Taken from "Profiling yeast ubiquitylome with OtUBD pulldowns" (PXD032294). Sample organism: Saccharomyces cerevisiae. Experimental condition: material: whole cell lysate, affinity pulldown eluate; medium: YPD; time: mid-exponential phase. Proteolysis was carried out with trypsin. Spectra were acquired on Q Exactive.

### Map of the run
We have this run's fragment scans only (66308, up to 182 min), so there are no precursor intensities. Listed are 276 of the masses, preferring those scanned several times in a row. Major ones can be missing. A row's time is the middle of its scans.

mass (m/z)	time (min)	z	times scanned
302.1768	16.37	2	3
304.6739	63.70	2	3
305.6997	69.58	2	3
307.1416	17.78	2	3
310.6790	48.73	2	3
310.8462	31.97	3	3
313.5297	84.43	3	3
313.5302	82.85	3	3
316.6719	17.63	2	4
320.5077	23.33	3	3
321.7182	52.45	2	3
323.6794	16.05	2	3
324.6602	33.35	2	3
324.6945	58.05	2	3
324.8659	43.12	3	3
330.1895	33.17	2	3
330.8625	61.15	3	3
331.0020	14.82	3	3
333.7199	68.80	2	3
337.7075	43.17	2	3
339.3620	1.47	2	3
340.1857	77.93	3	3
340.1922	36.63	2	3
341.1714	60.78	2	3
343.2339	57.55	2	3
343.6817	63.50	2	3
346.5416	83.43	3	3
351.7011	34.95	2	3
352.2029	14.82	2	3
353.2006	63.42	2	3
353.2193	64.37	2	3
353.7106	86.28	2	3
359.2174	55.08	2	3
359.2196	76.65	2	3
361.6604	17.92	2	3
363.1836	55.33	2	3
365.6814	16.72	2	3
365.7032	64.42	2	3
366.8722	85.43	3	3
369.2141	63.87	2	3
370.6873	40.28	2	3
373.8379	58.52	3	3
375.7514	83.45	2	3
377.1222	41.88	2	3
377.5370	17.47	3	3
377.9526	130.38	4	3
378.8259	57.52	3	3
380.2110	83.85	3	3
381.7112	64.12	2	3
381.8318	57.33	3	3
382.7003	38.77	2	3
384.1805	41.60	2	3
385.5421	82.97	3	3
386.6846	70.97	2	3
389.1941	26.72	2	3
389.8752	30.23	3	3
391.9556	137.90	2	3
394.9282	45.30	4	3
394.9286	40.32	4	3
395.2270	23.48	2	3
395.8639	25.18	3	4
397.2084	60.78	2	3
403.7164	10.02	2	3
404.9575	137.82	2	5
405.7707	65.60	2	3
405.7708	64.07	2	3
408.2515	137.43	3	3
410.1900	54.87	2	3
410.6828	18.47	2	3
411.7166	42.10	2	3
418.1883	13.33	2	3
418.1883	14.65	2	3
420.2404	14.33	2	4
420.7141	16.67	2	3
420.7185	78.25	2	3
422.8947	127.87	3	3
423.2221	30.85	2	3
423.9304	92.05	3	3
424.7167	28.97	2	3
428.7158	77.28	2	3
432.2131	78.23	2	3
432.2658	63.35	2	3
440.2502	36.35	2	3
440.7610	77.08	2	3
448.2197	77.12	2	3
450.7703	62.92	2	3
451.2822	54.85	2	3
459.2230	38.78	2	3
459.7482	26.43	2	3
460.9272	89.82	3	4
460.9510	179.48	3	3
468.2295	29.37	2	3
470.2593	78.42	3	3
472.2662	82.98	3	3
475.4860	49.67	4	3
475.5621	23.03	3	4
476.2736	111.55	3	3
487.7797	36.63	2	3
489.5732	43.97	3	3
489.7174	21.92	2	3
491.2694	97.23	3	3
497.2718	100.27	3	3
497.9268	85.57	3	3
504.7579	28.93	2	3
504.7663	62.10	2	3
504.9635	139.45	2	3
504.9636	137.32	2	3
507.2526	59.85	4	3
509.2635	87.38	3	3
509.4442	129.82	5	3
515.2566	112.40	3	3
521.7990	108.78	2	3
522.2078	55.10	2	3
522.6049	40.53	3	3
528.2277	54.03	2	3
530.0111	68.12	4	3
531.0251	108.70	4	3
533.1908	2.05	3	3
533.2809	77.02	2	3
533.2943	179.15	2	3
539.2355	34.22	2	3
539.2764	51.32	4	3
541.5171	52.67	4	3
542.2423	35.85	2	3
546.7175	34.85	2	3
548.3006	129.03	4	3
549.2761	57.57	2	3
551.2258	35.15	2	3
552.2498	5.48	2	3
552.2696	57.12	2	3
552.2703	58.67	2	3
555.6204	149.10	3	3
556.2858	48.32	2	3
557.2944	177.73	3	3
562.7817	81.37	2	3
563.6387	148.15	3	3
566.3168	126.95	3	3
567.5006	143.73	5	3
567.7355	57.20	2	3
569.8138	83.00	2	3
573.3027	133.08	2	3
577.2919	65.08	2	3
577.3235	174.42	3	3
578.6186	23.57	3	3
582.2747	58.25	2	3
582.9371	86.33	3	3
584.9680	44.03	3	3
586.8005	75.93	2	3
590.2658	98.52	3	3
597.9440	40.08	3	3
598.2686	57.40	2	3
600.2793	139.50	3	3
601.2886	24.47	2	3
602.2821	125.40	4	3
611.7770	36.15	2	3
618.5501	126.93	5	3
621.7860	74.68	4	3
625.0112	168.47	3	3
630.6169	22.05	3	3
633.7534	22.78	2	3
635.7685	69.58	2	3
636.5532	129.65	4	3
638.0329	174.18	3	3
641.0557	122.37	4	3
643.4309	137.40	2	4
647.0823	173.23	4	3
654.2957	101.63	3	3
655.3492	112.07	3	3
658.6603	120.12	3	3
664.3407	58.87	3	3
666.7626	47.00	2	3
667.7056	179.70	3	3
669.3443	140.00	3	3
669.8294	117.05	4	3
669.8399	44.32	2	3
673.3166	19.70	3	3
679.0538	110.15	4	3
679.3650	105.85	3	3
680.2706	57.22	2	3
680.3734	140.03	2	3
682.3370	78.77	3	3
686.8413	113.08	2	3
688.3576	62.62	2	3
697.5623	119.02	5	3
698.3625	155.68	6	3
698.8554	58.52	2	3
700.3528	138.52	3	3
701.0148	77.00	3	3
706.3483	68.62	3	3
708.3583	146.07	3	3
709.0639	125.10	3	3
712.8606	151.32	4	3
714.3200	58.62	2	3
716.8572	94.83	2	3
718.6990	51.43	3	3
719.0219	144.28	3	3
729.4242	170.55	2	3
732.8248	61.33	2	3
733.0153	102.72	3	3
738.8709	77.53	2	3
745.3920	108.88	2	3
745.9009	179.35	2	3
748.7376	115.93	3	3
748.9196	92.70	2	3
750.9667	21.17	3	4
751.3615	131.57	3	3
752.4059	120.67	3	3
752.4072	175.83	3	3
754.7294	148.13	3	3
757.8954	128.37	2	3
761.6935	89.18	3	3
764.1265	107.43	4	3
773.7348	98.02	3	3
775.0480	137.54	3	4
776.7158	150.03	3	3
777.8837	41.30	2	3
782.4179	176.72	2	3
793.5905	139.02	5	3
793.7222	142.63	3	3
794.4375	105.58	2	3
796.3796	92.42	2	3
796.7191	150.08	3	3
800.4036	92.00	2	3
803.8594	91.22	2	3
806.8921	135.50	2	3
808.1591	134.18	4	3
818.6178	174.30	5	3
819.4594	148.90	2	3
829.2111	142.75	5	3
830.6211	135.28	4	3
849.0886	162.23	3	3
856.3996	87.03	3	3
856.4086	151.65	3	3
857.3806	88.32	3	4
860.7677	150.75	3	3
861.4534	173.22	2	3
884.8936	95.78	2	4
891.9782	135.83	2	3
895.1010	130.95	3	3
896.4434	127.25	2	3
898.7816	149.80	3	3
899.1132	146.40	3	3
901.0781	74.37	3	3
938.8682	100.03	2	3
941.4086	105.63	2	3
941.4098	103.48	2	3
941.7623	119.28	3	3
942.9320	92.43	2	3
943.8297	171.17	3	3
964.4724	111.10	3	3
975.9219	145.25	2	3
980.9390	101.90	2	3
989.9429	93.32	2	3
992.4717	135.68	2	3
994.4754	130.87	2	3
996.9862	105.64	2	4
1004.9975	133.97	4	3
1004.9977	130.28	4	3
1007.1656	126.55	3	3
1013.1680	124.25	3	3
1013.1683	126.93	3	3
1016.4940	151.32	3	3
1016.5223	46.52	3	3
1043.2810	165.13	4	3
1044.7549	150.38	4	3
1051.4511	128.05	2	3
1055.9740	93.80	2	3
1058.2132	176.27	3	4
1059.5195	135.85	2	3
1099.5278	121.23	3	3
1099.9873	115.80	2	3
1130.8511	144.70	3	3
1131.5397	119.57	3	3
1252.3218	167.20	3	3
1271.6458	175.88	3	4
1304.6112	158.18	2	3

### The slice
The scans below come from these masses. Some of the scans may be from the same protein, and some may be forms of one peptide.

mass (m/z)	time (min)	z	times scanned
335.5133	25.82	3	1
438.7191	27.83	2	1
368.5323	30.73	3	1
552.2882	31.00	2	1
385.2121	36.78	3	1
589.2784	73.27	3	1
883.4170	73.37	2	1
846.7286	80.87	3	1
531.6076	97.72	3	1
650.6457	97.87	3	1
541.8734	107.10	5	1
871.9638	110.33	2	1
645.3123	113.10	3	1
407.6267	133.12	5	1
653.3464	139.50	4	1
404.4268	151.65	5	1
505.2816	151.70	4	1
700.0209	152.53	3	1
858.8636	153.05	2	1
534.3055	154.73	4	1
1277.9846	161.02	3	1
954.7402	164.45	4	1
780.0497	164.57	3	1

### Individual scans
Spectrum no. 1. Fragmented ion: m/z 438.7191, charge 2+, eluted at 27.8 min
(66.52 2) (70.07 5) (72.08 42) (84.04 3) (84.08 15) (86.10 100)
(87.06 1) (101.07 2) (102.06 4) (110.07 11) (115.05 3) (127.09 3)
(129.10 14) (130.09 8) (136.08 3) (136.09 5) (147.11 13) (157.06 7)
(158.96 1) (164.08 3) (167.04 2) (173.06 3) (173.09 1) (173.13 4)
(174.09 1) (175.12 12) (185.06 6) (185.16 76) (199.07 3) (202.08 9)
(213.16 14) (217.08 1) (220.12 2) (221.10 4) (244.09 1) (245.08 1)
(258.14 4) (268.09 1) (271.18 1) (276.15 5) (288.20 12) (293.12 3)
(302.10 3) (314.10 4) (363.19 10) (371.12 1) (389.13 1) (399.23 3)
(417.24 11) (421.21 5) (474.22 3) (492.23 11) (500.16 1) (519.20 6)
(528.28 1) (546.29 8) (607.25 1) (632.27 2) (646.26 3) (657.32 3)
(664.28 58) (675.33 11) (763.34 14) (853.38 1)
Putative peptide: LVGDESEK [99%]
Annotation: 147.11 y1; 276.15 y2; 363.19 y3; 492.23 y4; 607.25 y5; 664.28 y6; 763.34 y7; 213.16 b2; 129.10 y1-18; 130.09 y1-17; 258.14 y2-18; 474.22 y4-18; 646.26 y6-18; 185.16 a2; 173.06 internal GD; 199.07 internal ES-18; 217.08 internal ES; 245.08 internal DE; 302.10 internal GDE; 389.13 internal GDES; 72.08 immonium V; 84.04 immonium E-18; 84.08 immonium K-17; 86.10 immonium L/I; 102.06 immonium E

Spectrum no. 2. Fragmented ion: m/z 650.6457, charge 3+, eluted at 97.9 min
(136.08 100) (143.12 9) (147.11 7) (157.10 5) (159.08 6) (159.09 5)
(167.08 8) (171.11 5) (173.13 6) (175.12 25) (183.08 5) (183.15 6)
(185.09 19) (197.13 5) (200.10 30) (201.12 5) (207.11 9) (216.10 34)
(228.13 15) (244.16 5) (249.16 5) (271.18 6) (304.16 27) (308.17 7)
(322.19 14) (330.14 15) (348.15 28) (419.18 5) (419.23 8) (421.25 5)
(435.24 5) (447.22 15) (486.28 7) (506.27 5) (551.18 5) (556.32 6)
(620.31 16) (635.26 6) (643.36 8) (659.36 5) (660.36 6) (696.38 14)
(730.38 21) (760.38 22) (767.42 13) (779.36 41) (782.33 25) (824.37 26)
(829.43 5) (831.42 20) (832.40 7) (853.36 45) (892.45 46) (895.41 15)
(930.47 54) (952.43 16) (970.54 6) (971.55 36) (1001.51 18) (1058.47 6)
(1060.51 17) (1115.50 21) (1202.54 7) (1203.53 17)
Putative peptide: GLHLNEDIYAGM[+15.9949]NAM[+15.9949]LR [99%]
Annotation: 175.12 y1; 435.24 y3; 506.27 y4; 620.31 y5; 824.37 y7; 895.41 y8; 1058.47 y9; 171.11 b2; 308.17 b3; 421.25 b4; 779.36 b7; 892.45 b8; 271.18 y2-17; 556.32 y5-64; 760.38 y7-64; 831.42 y8-64; 143.12 a2; 136.08 immonium Y

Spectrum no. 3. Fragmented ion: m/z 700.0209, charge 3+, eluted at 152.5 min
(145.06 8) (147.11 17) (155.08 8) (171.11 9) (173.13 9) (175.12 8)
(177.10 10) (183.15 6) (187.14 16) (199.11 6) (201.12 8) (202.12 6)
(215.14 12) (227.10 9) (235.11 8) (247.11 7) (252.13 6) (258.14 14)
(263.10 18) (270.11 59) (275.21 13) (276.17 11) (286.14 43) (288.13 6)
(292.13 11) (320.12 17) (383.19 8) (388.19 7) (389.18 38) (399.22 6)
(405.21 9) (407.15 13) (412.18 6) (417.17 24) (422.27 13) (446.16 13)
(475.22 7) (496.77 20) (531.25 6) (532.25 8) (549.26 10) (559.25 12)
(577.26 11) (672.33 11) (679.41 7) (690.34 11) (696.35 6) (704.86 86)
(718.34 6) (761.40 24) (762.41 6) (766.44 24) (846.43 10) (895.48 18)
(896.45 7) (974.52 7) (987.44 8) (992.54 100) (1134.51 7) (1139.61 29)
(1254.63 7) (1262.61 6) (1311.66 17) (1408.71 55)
Putative peptide: SGFDGLLPGDFPESGSIFKK [99%]
Annotation: 147.11 y1; 275.21 y2; 422.27 y3; 679.41 y6; 766.44 y7; 895.48 y8; 992.54 y9; 496.77 y9^2+; 1139.61 y10; 1254.63 y11; 1311.66 y12; 1408.71 y13; 704.86 y13^2+; 761.40 y14^2+; 145.06 b2; 292.13 b3; 407.15 b4; 577.26 b6; 690.34 b7; 446.16 b5-18; 559.25 b6-18; 672.33 b7-18; 549.26 a6; 155.08 internal PG; 171.11 internal GL; 173.13 internal SI-28; 199.11 internal PE-28; 201.12 internal SI; 227.10 internal PE; 235.11 internal FD-28; 258.14 internal GSI; 263.10 internal FD; 270.11 internal PGD; 276.17 internal FK; 286.14 internal DGL; 320.12 internal GFD; 383.19 internal LPGD; 399.22 internal DGLL; 405.21 internal GSIF; 417.17 internal PGDF

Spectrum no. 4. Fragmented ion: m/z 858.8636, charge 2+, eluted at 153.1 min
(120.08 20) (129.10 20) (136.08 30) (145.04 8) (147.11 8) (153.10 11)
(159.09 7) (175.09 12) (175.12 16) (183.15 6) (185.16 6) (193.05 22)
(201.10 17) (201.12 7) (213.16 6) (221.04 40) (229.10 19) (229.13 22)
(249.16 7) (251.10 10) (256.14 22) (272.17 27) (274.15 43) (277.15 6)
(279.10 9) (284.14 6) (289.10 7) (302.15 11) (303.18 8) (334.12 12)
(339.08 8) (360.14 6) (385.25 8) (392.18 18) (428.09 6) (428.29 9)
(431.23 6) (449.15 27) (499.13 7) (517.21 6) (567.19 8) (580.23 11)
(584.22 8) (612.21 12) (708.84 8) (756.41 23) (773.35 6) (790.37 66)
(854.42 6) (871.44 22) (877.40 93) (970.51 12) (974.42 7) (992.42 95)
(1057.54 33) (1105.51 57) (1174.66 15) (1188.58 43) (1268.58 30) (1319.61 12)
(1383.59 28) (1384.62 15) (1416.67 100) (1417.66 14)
Putative peptide: C[+45.9877]ALDYLDSPLC[+45.9877]QQR [99%]
Annotation: 175.12 y1; 303.18 y2; 431.23 y3; 580.23 y4; 790.37 y6; 877.40 y7; 992.42 y8; 1105.51 y9; 1268.58 y10; 1383.59 y11; 221.04 b2; 334.12 b3; 449.15 b4; 612.21 b5; 773.35 y6-17; 974.42 y8-18; 193.05 a2; 584.22 a5; 249.16 internal YL-28; 251.10 internal DY-28; 277.15 internal YL; 279.10 internal DY; 360.14 internal PLC[+45.9877]; 392.18 internal LDY; 136.08 immonium Y

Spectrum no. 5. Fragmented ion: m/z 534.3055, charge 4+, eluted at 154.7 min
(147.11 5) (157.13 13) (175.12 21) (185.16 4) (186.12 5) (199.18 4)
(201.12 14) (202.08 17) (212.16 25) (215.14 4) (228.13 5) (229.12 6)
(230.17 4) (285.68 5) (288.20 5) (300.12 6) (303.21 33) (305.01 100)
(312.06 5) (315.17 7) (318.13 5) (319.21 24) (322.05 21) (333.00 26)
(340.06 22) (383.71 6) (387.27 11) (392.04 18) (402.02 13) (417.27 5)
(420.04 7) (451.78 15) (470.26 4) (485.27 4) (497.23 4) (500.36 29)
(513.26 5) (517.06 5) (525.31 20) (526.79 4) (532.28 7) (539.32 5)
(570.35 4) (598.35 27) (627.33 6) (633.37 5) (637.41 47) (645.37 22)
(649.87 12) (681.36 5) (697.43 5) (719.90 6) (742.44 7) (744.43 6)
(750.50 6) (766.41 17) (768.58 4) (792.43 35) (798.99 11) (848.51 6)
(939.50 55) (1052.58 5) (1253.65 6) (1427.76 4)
Putative peptide: IKENIVALSNLFFLNDKR [99%]
Annotation: 175.12 y1; 303.21 y2; 532.28 y4; 645.37 y5; 792.43 y6; 939.50 y7; 470.26 y7^2+; 1052.58 y8; 526.79 y8^2+; 1253.65 y10; 627.33 y10^2+; 485.27 b4; 598.35 b5; 697.43 b6; 570.35 a5; 315.17 internal LSN

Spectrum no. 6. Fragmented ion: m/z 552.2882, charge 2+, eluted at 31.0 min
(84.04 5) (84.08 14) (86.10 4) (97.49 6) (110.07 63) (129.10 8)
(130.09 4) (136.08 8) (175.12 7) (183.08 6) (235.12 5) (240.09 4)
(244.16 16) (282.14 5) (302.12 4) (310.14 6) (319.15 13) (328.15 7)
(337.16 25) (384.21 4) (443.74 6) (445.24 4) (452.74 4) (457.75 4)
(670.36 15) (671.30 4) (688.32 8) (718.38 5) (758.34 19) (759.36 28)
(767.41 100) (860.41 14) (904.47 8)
Putative peptide: AQHPGNIPNR [90%]
Annotation: 175.12 y1; 670.36 y6; 767.41 y7; 384.21 y7^2+; 904.47 y8; 452.74 y8^2+; 337.16 b3; 183.08 b2-17; 319.15 b3-18; 235.12 internal HP; 84.04 immonium Q-17; 86.10 immonium L/I; 110.07 immonium H

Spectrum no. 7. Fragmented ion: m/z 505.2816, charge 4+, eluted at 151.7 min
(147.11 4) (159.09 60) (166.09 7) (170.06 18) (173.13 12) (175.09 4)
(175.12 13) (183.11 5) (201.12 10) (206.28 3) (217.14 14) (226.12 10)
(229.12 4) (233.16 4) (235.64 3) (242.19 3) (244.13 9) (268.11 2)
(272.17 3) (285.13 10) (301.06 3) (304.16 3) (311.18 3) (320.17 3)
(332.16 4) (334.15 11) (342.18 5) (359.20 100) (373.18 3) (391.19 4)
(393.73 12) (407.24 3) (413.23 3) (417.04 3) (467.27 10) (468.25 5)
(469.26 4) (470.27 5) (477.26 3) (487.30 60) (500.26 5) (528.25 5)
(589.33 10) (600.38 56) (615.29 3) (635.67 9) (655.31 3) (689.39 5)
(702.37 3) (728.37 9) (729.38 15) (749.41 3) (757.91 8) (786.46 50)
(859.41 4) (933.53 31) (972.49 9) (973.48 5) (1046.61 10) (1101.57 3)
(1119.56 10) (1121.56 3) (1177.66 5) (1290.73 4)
Putative peptide: IDKFHSIMLFWLKPSR [99%]
Annotation: 175.12 y1; 359.20 y3; 487.30 y4; 600.38 y5; 786.46 y6; 393.73 y6^2+; 933.53 y7; 467.27 y7^2+; 1046.61 y8; 1177.66 y9; 589.33 y9^2+; 1290.73 y10; 689.39 y11^2+; 757.91 y12^2+; 635.67 y15^3+; 229.12 b2; 728.37 b6; 972.49 b8; 342.18 y3-17; 470.27 y4-17; 235.64 y4-17^2+; 244.13 b4-17^2+; 201.12 a2; 242.19 internal LK; 285.13 internal FH; 332.16 internal SIM; 334.15 internal FW; 391.19 internal DKF; 413.23 internal KFH; 500.26 internal KFHS; 528.25 internal DKFH; 159.09 immonium W

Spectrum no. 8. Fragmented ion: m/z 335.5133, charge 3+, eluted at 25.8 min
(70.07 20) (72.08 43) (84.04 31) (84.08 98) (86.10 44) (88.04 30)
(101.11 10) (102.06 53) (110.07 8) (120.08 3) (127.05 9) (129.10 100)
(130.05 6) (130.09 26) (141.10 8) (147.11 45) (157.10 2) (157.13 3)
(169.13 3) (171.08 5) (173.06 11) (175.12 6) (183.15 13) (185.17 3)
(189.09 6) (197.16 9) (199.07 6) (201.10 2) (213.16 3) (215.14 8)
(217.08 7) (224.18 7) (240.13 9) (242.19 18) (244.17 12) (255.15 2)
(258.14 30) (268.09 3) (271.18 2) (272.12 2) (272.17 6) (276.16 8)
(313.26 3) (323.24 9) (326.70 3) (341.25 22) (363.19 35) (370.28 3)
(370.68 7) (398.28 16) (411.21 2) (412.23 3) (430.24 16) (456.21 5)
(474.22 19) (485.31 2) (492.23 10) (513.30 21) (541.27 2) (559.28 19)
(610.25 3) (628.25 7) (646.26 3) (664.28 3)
Compared with scan 1, this peptide measures about 128.09 Da heavier. Shared peaks include that scan's y1, y2, y3, y4 and y6. Shifted by that mass: that scan's b2 to 341.25 (b3 here).
Putative peptide: KLVGDESEK [99%]
Annotation: 147.11 y1; 276.16 y2; 363.19 y3; 492.23 y4; 664.28 y6; 242.19 b2; 341.25 b3; 398.28 b4; 513.30 b5; 129.10 y1-18; 130.09 y1-17; 258.14 y2-18; 474.22 y4-18; 646.26 y6-18; 224.18 b2-18; 323.24 b3-18; 101.11 a1; 313.26 a3; 370.28 a4; 272.12 internal VGD; 72.08 immonium V; 84.04 immonium E-18; 84.08 immonium K-17; 86.10 immonium L/I; 88.04 immonium D; 102.06 immonium E

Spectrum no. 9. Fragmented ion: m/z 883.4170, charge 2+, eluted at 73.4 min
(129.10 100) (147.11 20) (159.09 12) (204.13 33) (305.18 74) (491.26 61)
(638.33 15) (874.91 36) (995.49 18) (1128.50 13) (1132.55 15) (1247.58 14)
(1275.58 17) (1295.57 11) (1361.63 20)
Putative peptide: EFKNDHANTAFWTGK [99%]
Annotation: 147.11 y1; 204.13 y2; 305.18 y3; 491.26 y4; 638.33 y5; 995.49 y9; 1132.55 y10; 1247.58 y11; 1361.63 y12; 1128.50 b10; 1275.58 b11; 129.10 y1-18; 874.91 prec-17^2+; 159.09 immonium W

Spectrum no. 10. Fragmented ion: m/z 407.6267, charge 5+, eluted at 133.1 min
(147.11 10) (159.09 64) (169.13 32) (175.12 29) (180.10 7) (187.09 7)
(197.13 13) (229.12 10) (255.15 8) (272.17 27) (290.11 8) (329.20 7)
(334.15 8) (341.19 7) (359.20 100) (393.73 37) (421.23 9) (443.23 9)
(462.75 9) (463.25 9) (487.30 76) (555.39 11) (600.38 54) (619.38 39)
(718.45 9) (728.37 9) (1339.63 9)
Relative to scan 7, the neutral mass is about 16.00 Da heavier. The peaks in common include scan 7's b2, b6, y1, y3, y4, y5 and y6^2+.
Putative peptide: IDKFHSIM[+15.9949]LFWLKPSR [99%]
Annotation: 175.12 y1; 359.20 y3; 180.10 y3^2+; 487.30 y4; 600.38 y5; 393.73 y6^2+; 229.12 b2; 728.37 b6; 421.23 b7^2+; 341.19 y3-18; 334.15 internal FW; 159.09 immonium W

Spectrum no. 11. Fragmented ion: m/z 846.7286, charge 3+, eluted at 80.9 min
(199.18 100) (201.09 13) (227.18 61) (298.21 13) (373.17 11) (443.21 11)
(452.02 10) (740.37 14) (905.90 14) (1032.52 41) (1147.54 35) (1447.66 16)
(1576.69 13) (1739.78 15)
Putative peptide: ILAEETAAYEGNEN[+0.9840]EAEKEDALK [85%]
Annotation: 1032.52 y9; 1147.54 y10; 1447.66 y13; 1576.69 y14; 1739.78 y15; 905.90 y16^2+; 227.18 b2; 298.21 b3; 199.18 a2; 201.09 internal AE; 373.17 internal KED; 443.21 internal LAEE

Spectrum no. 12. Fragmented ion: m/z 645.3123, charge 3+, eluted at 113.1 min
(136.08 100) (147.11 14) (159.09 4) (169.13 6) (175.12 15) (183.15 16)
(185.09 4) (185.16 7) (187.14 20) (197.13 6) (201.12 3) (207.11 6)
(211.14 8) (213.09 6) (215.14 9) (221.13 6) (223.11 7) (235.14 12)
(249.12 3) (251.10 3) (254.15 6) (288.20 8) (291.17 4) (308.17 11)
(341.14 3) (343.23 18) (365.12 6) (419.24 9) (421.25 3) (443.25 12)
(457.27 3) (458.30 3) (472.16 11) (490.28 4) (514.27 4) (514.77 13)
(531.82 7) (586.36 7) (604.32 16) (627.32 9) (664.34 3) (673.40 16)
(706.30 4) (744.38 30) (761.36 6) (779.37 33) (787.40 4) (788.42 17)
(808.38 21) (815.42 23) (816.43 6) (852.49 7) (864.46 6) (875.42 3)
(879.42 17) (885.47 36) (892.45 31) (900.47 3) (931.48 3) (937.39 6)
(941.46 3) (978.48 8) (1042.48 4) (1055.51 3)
Compared with scan 2, this peptide measures about 16.00 Da lighter. The peaks in common include scan 2's b3, b4, b7, b8 and y1. Shifted by that mass: that scan's y3 to 419.24, y4 to 490.28, y5 to 604.32, y7 to 808.38, y8 to 879.42.
Putative peptide: GLHLNEDIYAGM[+15.9949]NAMLR [99%]
Annotation: 175.12 y1; 288.20 y2; 419.24 y3; 490.28 y4; 604.32 y5; 808.38 y7; 879.42 y8; 1042.48 y9; 308.17 b3; 421.25 b4; 664.34 b6; 779.37 b7; 892.45 b8; 1055.51 b9; 744.38 y7-64; 815.42 y8-64; 978.48 y9-64; 761.36 b7-18; 875.42 b8-17; 864.46 a8; 136.08 immonium Y
Further peaks fit a co-eluting peptide: KEAKPALNPIVTDSDLPDSQVLAR, 4+, precursor 645.10. Ions: 457.27 b4; 458.30 y4; 586.36 y5; 673.40 y6; 788.42 y7; 852.49 b8; 885.47 y8

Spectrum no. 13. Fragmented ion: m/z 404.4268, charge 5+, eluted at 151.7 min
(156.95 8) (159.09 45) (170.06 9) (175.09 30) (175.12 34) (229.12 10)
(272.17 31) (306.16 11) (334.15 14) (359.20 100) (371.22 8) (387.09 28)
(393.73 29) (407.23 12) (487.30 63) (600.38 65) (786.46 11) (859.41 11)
The same neutral mass as scan 7, at another charge and at about the same time. The peaks in common include that scan's b2, y1, y3, y4, y5, y6 and y6^2+.
Putative peptide: IDKFHSIMLFWLKPSR [90%]
Annotation: 175.12 y1; 359.20 y3; 487.30 y4; 600.38 y5; 786.46 y6; 393.73 y6^2+; 229.12 b2; 306.16 internal FW-28; 334.15 internal FW; 159.09 immonium W

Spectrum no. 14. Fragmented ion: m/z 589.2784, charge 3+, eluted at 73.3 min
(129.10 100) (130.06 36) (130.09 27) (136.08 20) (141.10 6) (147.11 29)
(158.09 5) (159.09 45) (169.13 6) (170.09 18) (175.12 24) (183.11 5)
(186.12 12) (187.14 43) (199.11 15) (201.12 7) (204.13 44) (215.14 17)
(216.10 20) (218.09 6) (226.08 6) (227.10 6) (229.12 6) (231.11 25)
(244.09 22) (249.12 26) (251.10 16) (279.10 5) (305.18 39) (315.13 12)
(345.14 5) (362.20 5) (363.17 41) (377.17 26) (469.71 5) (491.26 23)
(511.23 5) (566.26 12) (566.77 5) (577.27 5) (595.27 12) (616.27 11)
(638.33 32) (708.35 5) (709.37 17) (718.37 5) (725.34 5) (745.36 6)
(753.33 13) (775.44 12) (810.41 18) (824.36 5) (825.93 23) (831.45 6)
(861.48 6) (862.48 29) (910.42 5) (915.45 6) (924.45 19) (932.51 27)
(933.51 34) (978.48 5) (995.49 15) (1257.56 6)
Same neutral mass as scan 9, at another charge and at about the same time. The peaks in common include that scan's y1, y2, y3, y4, y5 and y9.
Putative peptide: EFKNDHANTAFWTGK [99%]
Annotation: 147.11 y1; 204.13 y2; 305.18 y3; 491.26 y4; 638.33 y5; 709.37 y6; 810.41 y7; 924.45 y8; 995.49 y9; 745.36 y13^2+; 129.10 y1-18; 130.09 y1-17; 186.12 y2-18; 616.27 b5-18; 753.33 b6-18; 377.17 b6-18^2+; 824.36 b7-18; 469.71 b8-18^2+; 1257.56 b11-18; 249.12 a2; 159.09 immonium W

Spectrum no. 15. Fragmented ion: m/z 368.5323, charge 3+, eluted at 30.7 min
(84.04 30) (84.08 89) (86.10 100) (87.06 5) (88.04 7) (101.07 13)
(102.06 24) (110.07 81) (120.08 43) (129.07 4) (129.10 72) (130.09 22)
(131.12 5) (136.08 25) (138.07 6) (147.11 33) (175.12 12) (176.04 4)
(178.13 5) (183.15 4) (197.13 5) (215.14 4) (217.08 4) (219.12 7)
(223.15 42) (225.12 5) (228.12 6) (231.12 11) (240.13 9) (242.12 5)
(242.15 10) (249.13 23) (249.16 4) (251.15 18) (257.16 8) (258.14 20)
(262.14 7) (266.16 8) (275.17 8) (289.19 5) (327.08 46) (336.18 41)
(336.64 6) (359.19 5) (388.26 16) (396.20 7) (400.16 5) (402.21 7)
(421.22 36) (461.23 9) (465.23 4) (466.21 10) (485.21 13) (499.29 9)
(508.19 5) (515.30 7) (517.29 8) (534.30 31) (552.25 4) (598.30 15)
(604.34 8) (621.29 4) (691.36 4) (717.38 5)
Putative peptide: KHFSSELQK [99%]
Annotation: 147.11 y1; 275.17 y2; 388.26 y3; 517.29 y4; 691.36 y6; 231.12 y6^3+; 266.16 b2; 129.10 y1-18; 130.09 y1-17; 257.16 y2-18; 258.14 y2-17; 499.29 y4-18; 249.13 b2-17; 396.20 b3-17; 242.12 b4-17^2+; 84.04 immonium E-18; 84.08 immonium K-17; 86.10 immonium L/I; 101.07 immonium Q; 102.06 immonium E; 110.07 immonium H; 120.08 immonium F

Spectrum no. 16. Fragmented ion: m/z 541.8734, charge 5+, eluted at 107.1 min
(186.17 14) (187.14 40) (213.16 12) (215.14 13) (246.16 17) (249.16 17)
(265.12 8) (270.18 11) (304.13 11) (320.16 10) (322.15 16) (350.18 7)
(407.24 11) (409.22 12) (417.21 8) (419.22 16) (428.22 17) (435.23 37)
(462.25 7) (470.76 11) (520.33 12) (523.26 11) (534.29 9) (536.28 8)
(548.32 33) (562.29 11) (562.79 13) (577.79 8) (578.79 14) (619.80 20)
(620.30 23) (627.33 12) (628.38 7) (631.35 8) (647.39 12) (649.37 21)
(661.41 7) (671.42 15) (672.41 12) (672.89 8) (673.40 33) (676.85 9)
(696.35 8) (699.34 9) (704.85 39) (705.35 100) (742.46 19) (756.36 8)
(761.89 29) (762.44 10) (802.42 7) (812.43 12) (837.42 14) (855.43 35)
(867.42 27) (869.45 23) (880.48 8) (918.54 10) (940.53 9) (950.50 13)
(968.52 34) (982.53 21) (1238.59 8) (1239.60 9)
Putative peptide: FKELFHPEQLIN[+0.9840]GKEDAANNYAR [40%]; alternatively FKELFHPEQLINGKEDAAN[+0.9840]NYAR [10%]; alternatively FKELFHPEQLINGKEDAANNYAR as its M+1 isotope [5%]
Annotation for the leading candidate: 246.16 y2; 409.22 y3; 523.26 y4; 802.42 b6; 578.79 b9^2+

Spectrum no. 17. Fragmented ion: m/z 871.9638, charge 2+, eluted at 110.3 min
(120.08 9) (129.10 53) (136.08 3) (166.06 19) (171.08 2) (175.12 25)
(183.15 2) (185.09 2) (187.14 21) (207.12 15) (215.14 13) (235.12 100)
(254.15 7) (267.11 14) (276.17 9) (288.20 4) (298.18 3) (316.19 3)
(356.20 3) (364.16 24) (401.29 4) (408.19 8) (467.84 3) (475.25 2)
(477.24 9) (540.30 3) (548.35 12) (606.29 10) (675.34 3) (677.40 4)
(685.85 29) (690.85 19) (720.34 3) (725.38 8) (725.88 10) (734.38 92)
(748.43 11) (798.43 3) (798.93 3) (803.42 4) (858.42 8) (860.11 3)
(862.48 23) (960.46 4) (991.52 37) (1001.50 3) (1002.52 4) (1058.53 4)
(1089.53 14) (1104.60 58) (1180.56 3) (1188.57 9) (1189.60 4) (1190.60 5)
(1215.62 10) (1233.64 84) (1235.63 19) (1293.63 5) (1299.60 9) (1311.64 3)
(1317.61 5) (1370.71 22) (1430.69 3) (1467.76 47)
Putative peptide: FKPHELENAEFLLR [99%]
Annotation: 175.12 y1; 288.20 y2; 401.29 y3; 548.35 y4; 677.40 y5; 748.43 y6; 862.48 y7; 991.52 y8; 1104.60 y9; 1233.64 y10; 1370.71 y11; 685.85 y11^2+; 1467.76 y12; 734.38 y12^2+; 798.43 y13^2+; 276.17 b2; 1215.62 y10-18; 725.38 y12-18^2+; 725.88 y12-17^2+; 356.20 b3-17; 207.12 internal PH-28; 235.12 internal PH; 267.11 internal HE; 364.16 internal PHE; 477.24 internal PHEL; 606.29 internal PHELE; 120.08 immonium F; 798.93 y13^2+ M+1

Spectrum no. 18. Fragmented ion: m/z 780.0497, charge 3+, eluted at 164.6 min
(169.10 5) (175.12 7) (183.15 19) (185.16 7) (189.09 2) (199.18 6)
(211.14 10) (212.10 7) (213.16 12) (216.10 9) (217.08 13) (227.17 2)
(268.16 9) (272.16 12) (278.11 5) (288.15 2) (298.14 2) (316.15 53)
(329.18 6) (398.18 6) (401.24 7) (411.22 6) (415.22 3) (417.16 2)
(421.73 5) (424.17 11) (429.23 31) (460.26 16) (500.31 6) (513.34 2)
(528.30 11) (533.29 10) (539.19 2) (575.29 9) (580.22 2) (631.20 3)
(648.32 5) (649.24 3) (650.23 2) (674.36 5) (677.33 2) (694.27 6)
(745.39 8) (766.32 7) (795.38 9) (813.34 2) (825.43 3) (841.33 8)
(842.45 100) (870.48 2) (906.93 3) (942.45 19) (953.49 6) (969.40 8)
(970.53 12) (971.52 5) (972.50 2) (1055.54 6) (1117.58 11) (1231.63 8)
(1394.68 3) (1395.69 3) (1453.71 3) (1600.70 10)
Putative peptide: TDVLVPIGC[+45.9877]YNFQPAVDWVR [99%]
Annotation: 175.12 y1; 460.26 y3; 575.29 y4; 674.36 y5; 745.39 y6; 842.45 y7; 421.73 y7^2+; 1117.58 y9; 1231.63 y10; 1394.68 y11; 1600.70 y13; 217.08 b2; 316.15 b3; 429.23 b4; 528.30 b5; 825.43 y7-17; 953.49 y8-17; 298.14 b3-18; 411.22 b4-18; 189.09 a2; 401.24 a4; 500.31 a5; 169.10 internal PA; 183.15 internal PI-28; 185.16 internal VL-28; 211.14 internal PI; 213.16 internal VL; 268.16 internal PIG; 278.11 internal YN; 417.16 internal PIGC[+45.9877]; 694.27 internal PIGC[+45.9877]YN; 1395.69 y11 M+1

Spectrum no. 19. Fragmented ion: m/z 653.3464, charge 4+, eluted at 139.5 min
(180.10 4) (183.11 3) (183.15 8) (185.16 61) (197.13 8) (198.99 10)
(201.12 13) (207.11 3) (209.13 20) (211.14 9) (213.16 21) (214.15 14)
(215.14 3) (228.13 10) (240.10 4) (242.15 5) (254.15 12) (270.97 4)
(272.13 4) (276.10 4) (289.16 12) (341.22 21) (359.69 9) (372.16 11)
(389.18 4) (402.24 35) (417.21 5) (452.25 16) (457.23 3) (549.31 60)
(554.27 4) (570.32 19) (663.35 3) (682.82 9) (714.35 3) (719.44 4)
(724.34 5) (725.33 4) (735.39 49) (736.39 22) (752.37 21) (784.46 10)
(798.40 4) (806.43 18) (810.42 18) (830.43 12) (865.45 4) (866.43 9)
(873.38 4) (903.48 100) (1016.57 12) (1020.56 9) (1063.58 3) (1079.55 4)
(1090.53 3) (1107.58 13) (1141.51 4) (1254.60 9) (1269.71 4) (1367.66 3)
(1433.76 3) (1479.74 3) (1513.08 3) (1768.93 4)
Putative peptide: no peptide assigned

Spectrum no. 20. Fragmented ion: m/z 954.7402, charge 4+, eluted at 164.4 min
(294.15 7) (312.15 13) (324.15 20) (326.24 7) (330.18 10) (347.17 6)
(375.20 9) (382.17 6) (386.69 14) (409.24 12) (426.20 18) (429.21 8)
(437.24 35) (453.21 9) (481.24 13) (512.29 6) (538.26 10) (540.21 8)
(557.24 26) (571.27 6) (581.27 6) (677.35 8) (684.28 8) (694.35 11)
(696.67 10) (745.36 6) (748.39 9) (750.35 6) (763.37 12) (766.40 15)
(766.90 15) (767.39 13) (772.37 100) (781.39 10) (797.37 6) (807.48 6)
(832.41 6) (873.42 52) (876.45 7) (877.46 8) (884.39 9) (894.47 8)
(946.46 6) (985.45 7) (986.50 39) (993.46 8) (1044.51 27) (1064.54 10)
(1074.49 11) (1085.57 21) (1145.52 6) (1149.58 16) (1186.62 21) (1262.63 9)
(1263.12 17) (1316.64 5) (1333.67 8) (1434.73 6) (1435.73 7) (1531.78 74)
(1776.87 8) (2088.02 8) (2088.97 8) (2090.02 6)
Putative peptide: ISFFAQSLSTPIPEPLPVDNMPTFTVLTPHYAER [99%]
Annotation: 375.20 y3; 538.26 y4; 772.37 y6; 386.69 y6^2+; 873.42 y7; 986.50 y8; 1085.57 y9; 1186.62 y10; 1434.73 y12; 1531.78 y13; 766.40 y13^2+; 1776.87 y15; 946.46 y16^2+; 2088.02 y18; 1044.51 y18^2+; 696.67 y18^3+; 1149.58 y20^2+; 1262.63 y22^2+; 694.35 b6; 781.39 b7; 894.47 b8; 1316.64 y11-17; 330.18 b3-18; 763.37 b7-18; 876.45 b8-18; 1064.54 b10-18; 312.15 internal PVD; 324.15 internal PEP; 347.17 internal FAQ; 382.17 internal SFF; 409.24 internal TPIP; 426.20 internal PVDN; 437.24 internal PIPE; 453.21 internal SFFA; 557.24 internal PVDNM; 766.90 y13^2+ M+1; 877.46 b8-18 M+1; 1263.12 y22^2+ M+1; 1435.73 y12 M+1

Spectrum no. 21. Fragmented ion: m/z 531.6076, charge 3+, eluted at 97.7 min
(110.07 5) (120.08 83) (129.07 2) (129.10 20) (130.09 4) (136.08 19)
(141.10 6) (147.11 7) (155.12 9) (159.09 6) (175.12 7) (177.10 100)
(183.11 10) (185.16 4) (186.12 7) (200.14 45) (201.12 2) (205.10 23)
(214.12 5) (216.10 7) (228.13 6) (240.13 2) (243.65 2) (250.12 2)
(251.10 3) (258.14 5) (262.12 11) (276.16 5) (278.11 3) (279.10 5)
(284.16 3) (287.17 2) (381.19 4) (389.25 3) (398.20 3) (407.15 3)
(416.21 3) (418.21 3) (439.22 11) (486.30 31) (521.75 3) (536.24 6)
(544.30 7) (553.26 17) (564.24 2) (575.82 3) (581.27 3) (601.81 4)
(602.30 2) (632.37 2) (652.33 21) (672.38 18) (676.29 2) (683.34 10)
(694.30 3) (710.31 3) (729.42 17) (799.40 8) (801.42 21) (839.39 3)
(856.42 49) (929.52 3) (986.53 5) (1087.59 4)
Putative peptide: NIYDTGKEWPITR [99%]
Annotation: 175.12 y1; 389.25 y3; 486.30 y4; 243.65 y4^2+; 672.38 y5; 801.42 y6; 929.52 y7; 986.53 y8; 1087.59 y9; 544.30 y9^2+; 601.81 y10^2+; 683.34 y11^2+; 228.13 b2; 186.12 y3-18^2+; 200.14 a2; 287.17 internal TGK; 416.21 internal TGKE; 136.08 immonium Y; 159.09 immonium W
Further peaks fit a co-eluting peptide: GFGFVNYEK, 2+, precursor 530.76. Ions: 147.11 y1; 205.10 b2; 262.12 b3; 439.22 y3; 553.26 y4; 652.33 y5; 799.40 y6; 856.42 y7

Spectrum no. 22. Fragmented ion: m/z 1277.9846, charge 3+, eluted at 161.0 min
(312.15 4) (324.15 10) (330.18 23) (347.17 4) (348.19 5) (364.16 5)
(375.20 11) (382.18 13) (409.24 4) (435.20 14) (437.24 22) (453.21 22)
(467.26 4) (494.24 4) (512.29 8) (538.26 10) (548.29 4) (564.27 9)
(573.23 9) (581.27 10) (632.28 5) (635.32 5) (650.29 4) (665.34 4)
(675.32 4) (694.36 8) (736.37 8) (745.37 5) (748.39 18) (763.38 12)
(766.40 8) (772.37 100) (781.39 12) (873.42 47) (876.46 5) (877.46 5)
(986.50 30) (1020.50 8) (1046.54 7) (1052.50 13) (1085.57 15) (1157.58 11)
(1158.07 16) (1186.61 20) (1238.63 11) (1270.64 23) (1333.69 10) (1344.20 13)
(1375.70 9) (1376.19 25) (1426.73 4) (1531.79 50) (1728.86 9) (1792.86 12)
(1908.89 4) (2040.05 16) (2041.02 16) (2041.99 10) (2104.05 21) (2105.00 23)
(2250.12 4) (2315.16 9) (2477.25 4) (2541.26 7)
Relative to scan 20, this peptide measures about 16.00 Da heavier. Recurring here: that scan's y4, y6, y7, y8, y9, y10, y13 and y13^2+. Shifted by that mass, divided by the ion's charge: that scan's y15 to 1792.86, y18 to 2104.05, y18^2+ to 1052.50, y20^2+ to 1157.58, y22^2+ to 1270.64.
Putative peptide: ISFFAQSLSTPIPEPLPVDNM[+15.9949]PTFTVLTPHYAER [99%]
Annotation: 375.20 y3; 538.26 y4; 675.32 y5; 772.37 y6; 873.42 y7; 986.50 y8; 1085.57 y9; 1186.61 y10; 1333.69 y11; 1531.79 y13; 766.40 y13^2+; 1792.86 y15; 2104.05 y18; 1052.50 y18^2+; 1157.58 y20^2+; 1270.64 y22^2+; 1375.70 y24^2+; 348.19 b3; 694.36 b6; 781.39 b7; 2040.05 b19; 1728.86 y15-64; 1238.63 y22-64^2+; 330.18 b3-18; 548.29 b5-18; 763.38 b7-18; 876.46 b8-18; 877.46 b8-17; 312.15 internal PVD; 324.15 internal PEP; 347.17 internal FAQ; 364.16 internal SFF-18; 382.18 internal SFF; 409.24 internal TPIP; 437.24 internal PIPE; 453.21 internal SFFA; 494.24 internal FFAQ; 573.23 internal PVDNM[+15.9949]; 1376.19 y24^2+ M+1

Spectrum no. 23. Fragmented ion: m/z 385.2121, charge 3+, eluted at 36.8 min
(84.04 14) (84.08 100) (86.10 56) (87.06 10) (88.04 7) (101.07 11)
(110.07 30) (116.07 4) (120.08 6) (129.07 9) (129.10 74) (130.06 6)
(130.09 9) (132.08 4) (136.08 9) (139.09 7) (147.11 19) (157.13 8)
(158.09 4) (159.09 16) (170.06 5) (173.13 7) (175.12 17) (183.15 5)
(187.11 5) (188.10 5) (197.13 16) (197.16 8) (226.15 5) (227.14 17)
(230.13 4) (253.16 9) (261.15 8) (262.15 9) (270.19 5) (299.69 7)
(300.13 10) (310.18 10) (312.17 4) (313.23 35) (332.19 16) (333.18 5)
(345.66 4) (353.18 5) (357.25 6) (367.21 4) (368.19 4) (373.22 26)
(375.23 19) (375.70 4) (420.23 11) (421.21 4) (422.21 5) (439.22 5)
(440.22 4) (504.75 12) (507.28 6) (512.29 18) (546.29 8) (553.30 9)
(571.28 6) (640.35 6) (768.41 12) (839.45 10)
Putative peptide: KWAGAQHLSR [99%]
Annotation: 175.12 y1; 262.15 y2; 375.23 y3; 512.29 y4; 640.35 y5; 768.41 y7; 839.45 y8; 420.23 y8^2+; 158.09 b2^2+; 312.17 y5-17^2+; 504.75 y9-17^2+; 84.04 immonium Q-17; 84.08 immonium K-17; 86.10 immonium L/I; 101.07 immonium Q; 110.07 immonium H; 159.09 immonium W

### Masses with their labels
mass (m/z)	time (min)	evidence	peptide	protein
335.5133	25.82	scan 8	KLVGDESEK	FKS1 (or a close relative)
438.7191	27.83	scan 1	LVGDESEK	FKS1 (or a close relative)
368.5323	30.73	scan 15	KHFSSELQK	KAP114
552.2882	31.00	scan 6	AQHPGNIPNR	OYE2
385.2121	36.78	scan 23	KWAGAQHLSR	FKS1 (or a close relative)
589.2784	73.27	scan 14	EFKNDHANTAFWTGK	FKS1 (or a close relative)
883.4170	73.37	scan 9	EFKNDHANTAFWTGK	FKS1 (or a close relative)
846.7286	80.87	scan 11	ILAEETAAYEGNEN[+0.9840]EAEKEDALK	FKS1
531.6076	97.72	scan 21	NIYDTGKEWPITR	ALG9
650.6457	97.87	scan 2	GLHLNEDIYAGM[+15.9949]NAM[+15.9949]LR	FKS1
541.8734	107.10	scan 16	FKELFHPEQLIN[+0.9840]GKEDAANNYAR (only a guess)	TUB3, if the peptide is right
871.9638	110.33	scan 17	FKPHELENAEFLLR	FKS1 (or a close relative)
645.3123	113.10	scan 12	GLHLNEDIYAGM[+15.9949]NAMLR	FKS1
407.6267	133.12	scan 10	IDKFHSIM[+15.9949]LFWLKPSR	FKS1 (or a close relative)
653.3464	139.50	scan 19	unlabelled	-
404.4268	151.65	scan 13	IDKFHSIMLFWLKPSR	FKS1 (or a close relative)
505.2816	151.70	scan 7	IDKFHSIMLFWLKPSR	FKS1 (or a close relative)
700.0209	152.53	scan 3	SGFDGLLPGDFPESGSIFKK	ALG9
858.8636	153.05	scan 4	C[+45.9877]ALDYLDSPLC[+45.9877]QQR	FKS1
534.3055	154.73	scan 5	IKENIVALSNLFFLNDKR	KAP114
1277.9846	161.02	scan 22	ISFFAQSLSTPIPEPLPVDNM[+15.9949]PTFTVLTPHYAER	FKS1 (or a close relative)
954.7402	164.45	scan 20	ISFFAQSLSTPIPEPLPVDNMPTFTVLTPHYAER	FKS1 (or a close relative)
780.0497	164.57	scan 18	TDVLVPIGC[+45.9877]YNFQPAVDWVR	FKS1

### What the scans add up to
- Scans 1, 2, 4, 7, 8, 9, 10, 11, 12, 13, 14, 17, 18, 20, 22 and 23: 11 peptides of 1,3-beta-glucan synthase component FKS1 (FKS1, P38631). These scans cover residues 331-344, 521-530, 819-852, 893-915, 1010-1023, 1216-1232, 1337-1356, 1539-1547, 1698-1712 and 1763-1778 of its 1876 residues. 7 of the peptides could also come from a close relative.
- Scans 3 and 21: 2 peptides of Alpha-1,2-mannosyltransferase ALG9 (ALG9, P53868). These scans cover residues 424-443 and 455-467 of its 555 residues.
- Scans 5 and 15: 2 peptides of Importin subunit beta-5 (KAP114, P53067). These scans cover residues 267-275 and 826-843 of its 1004 residues.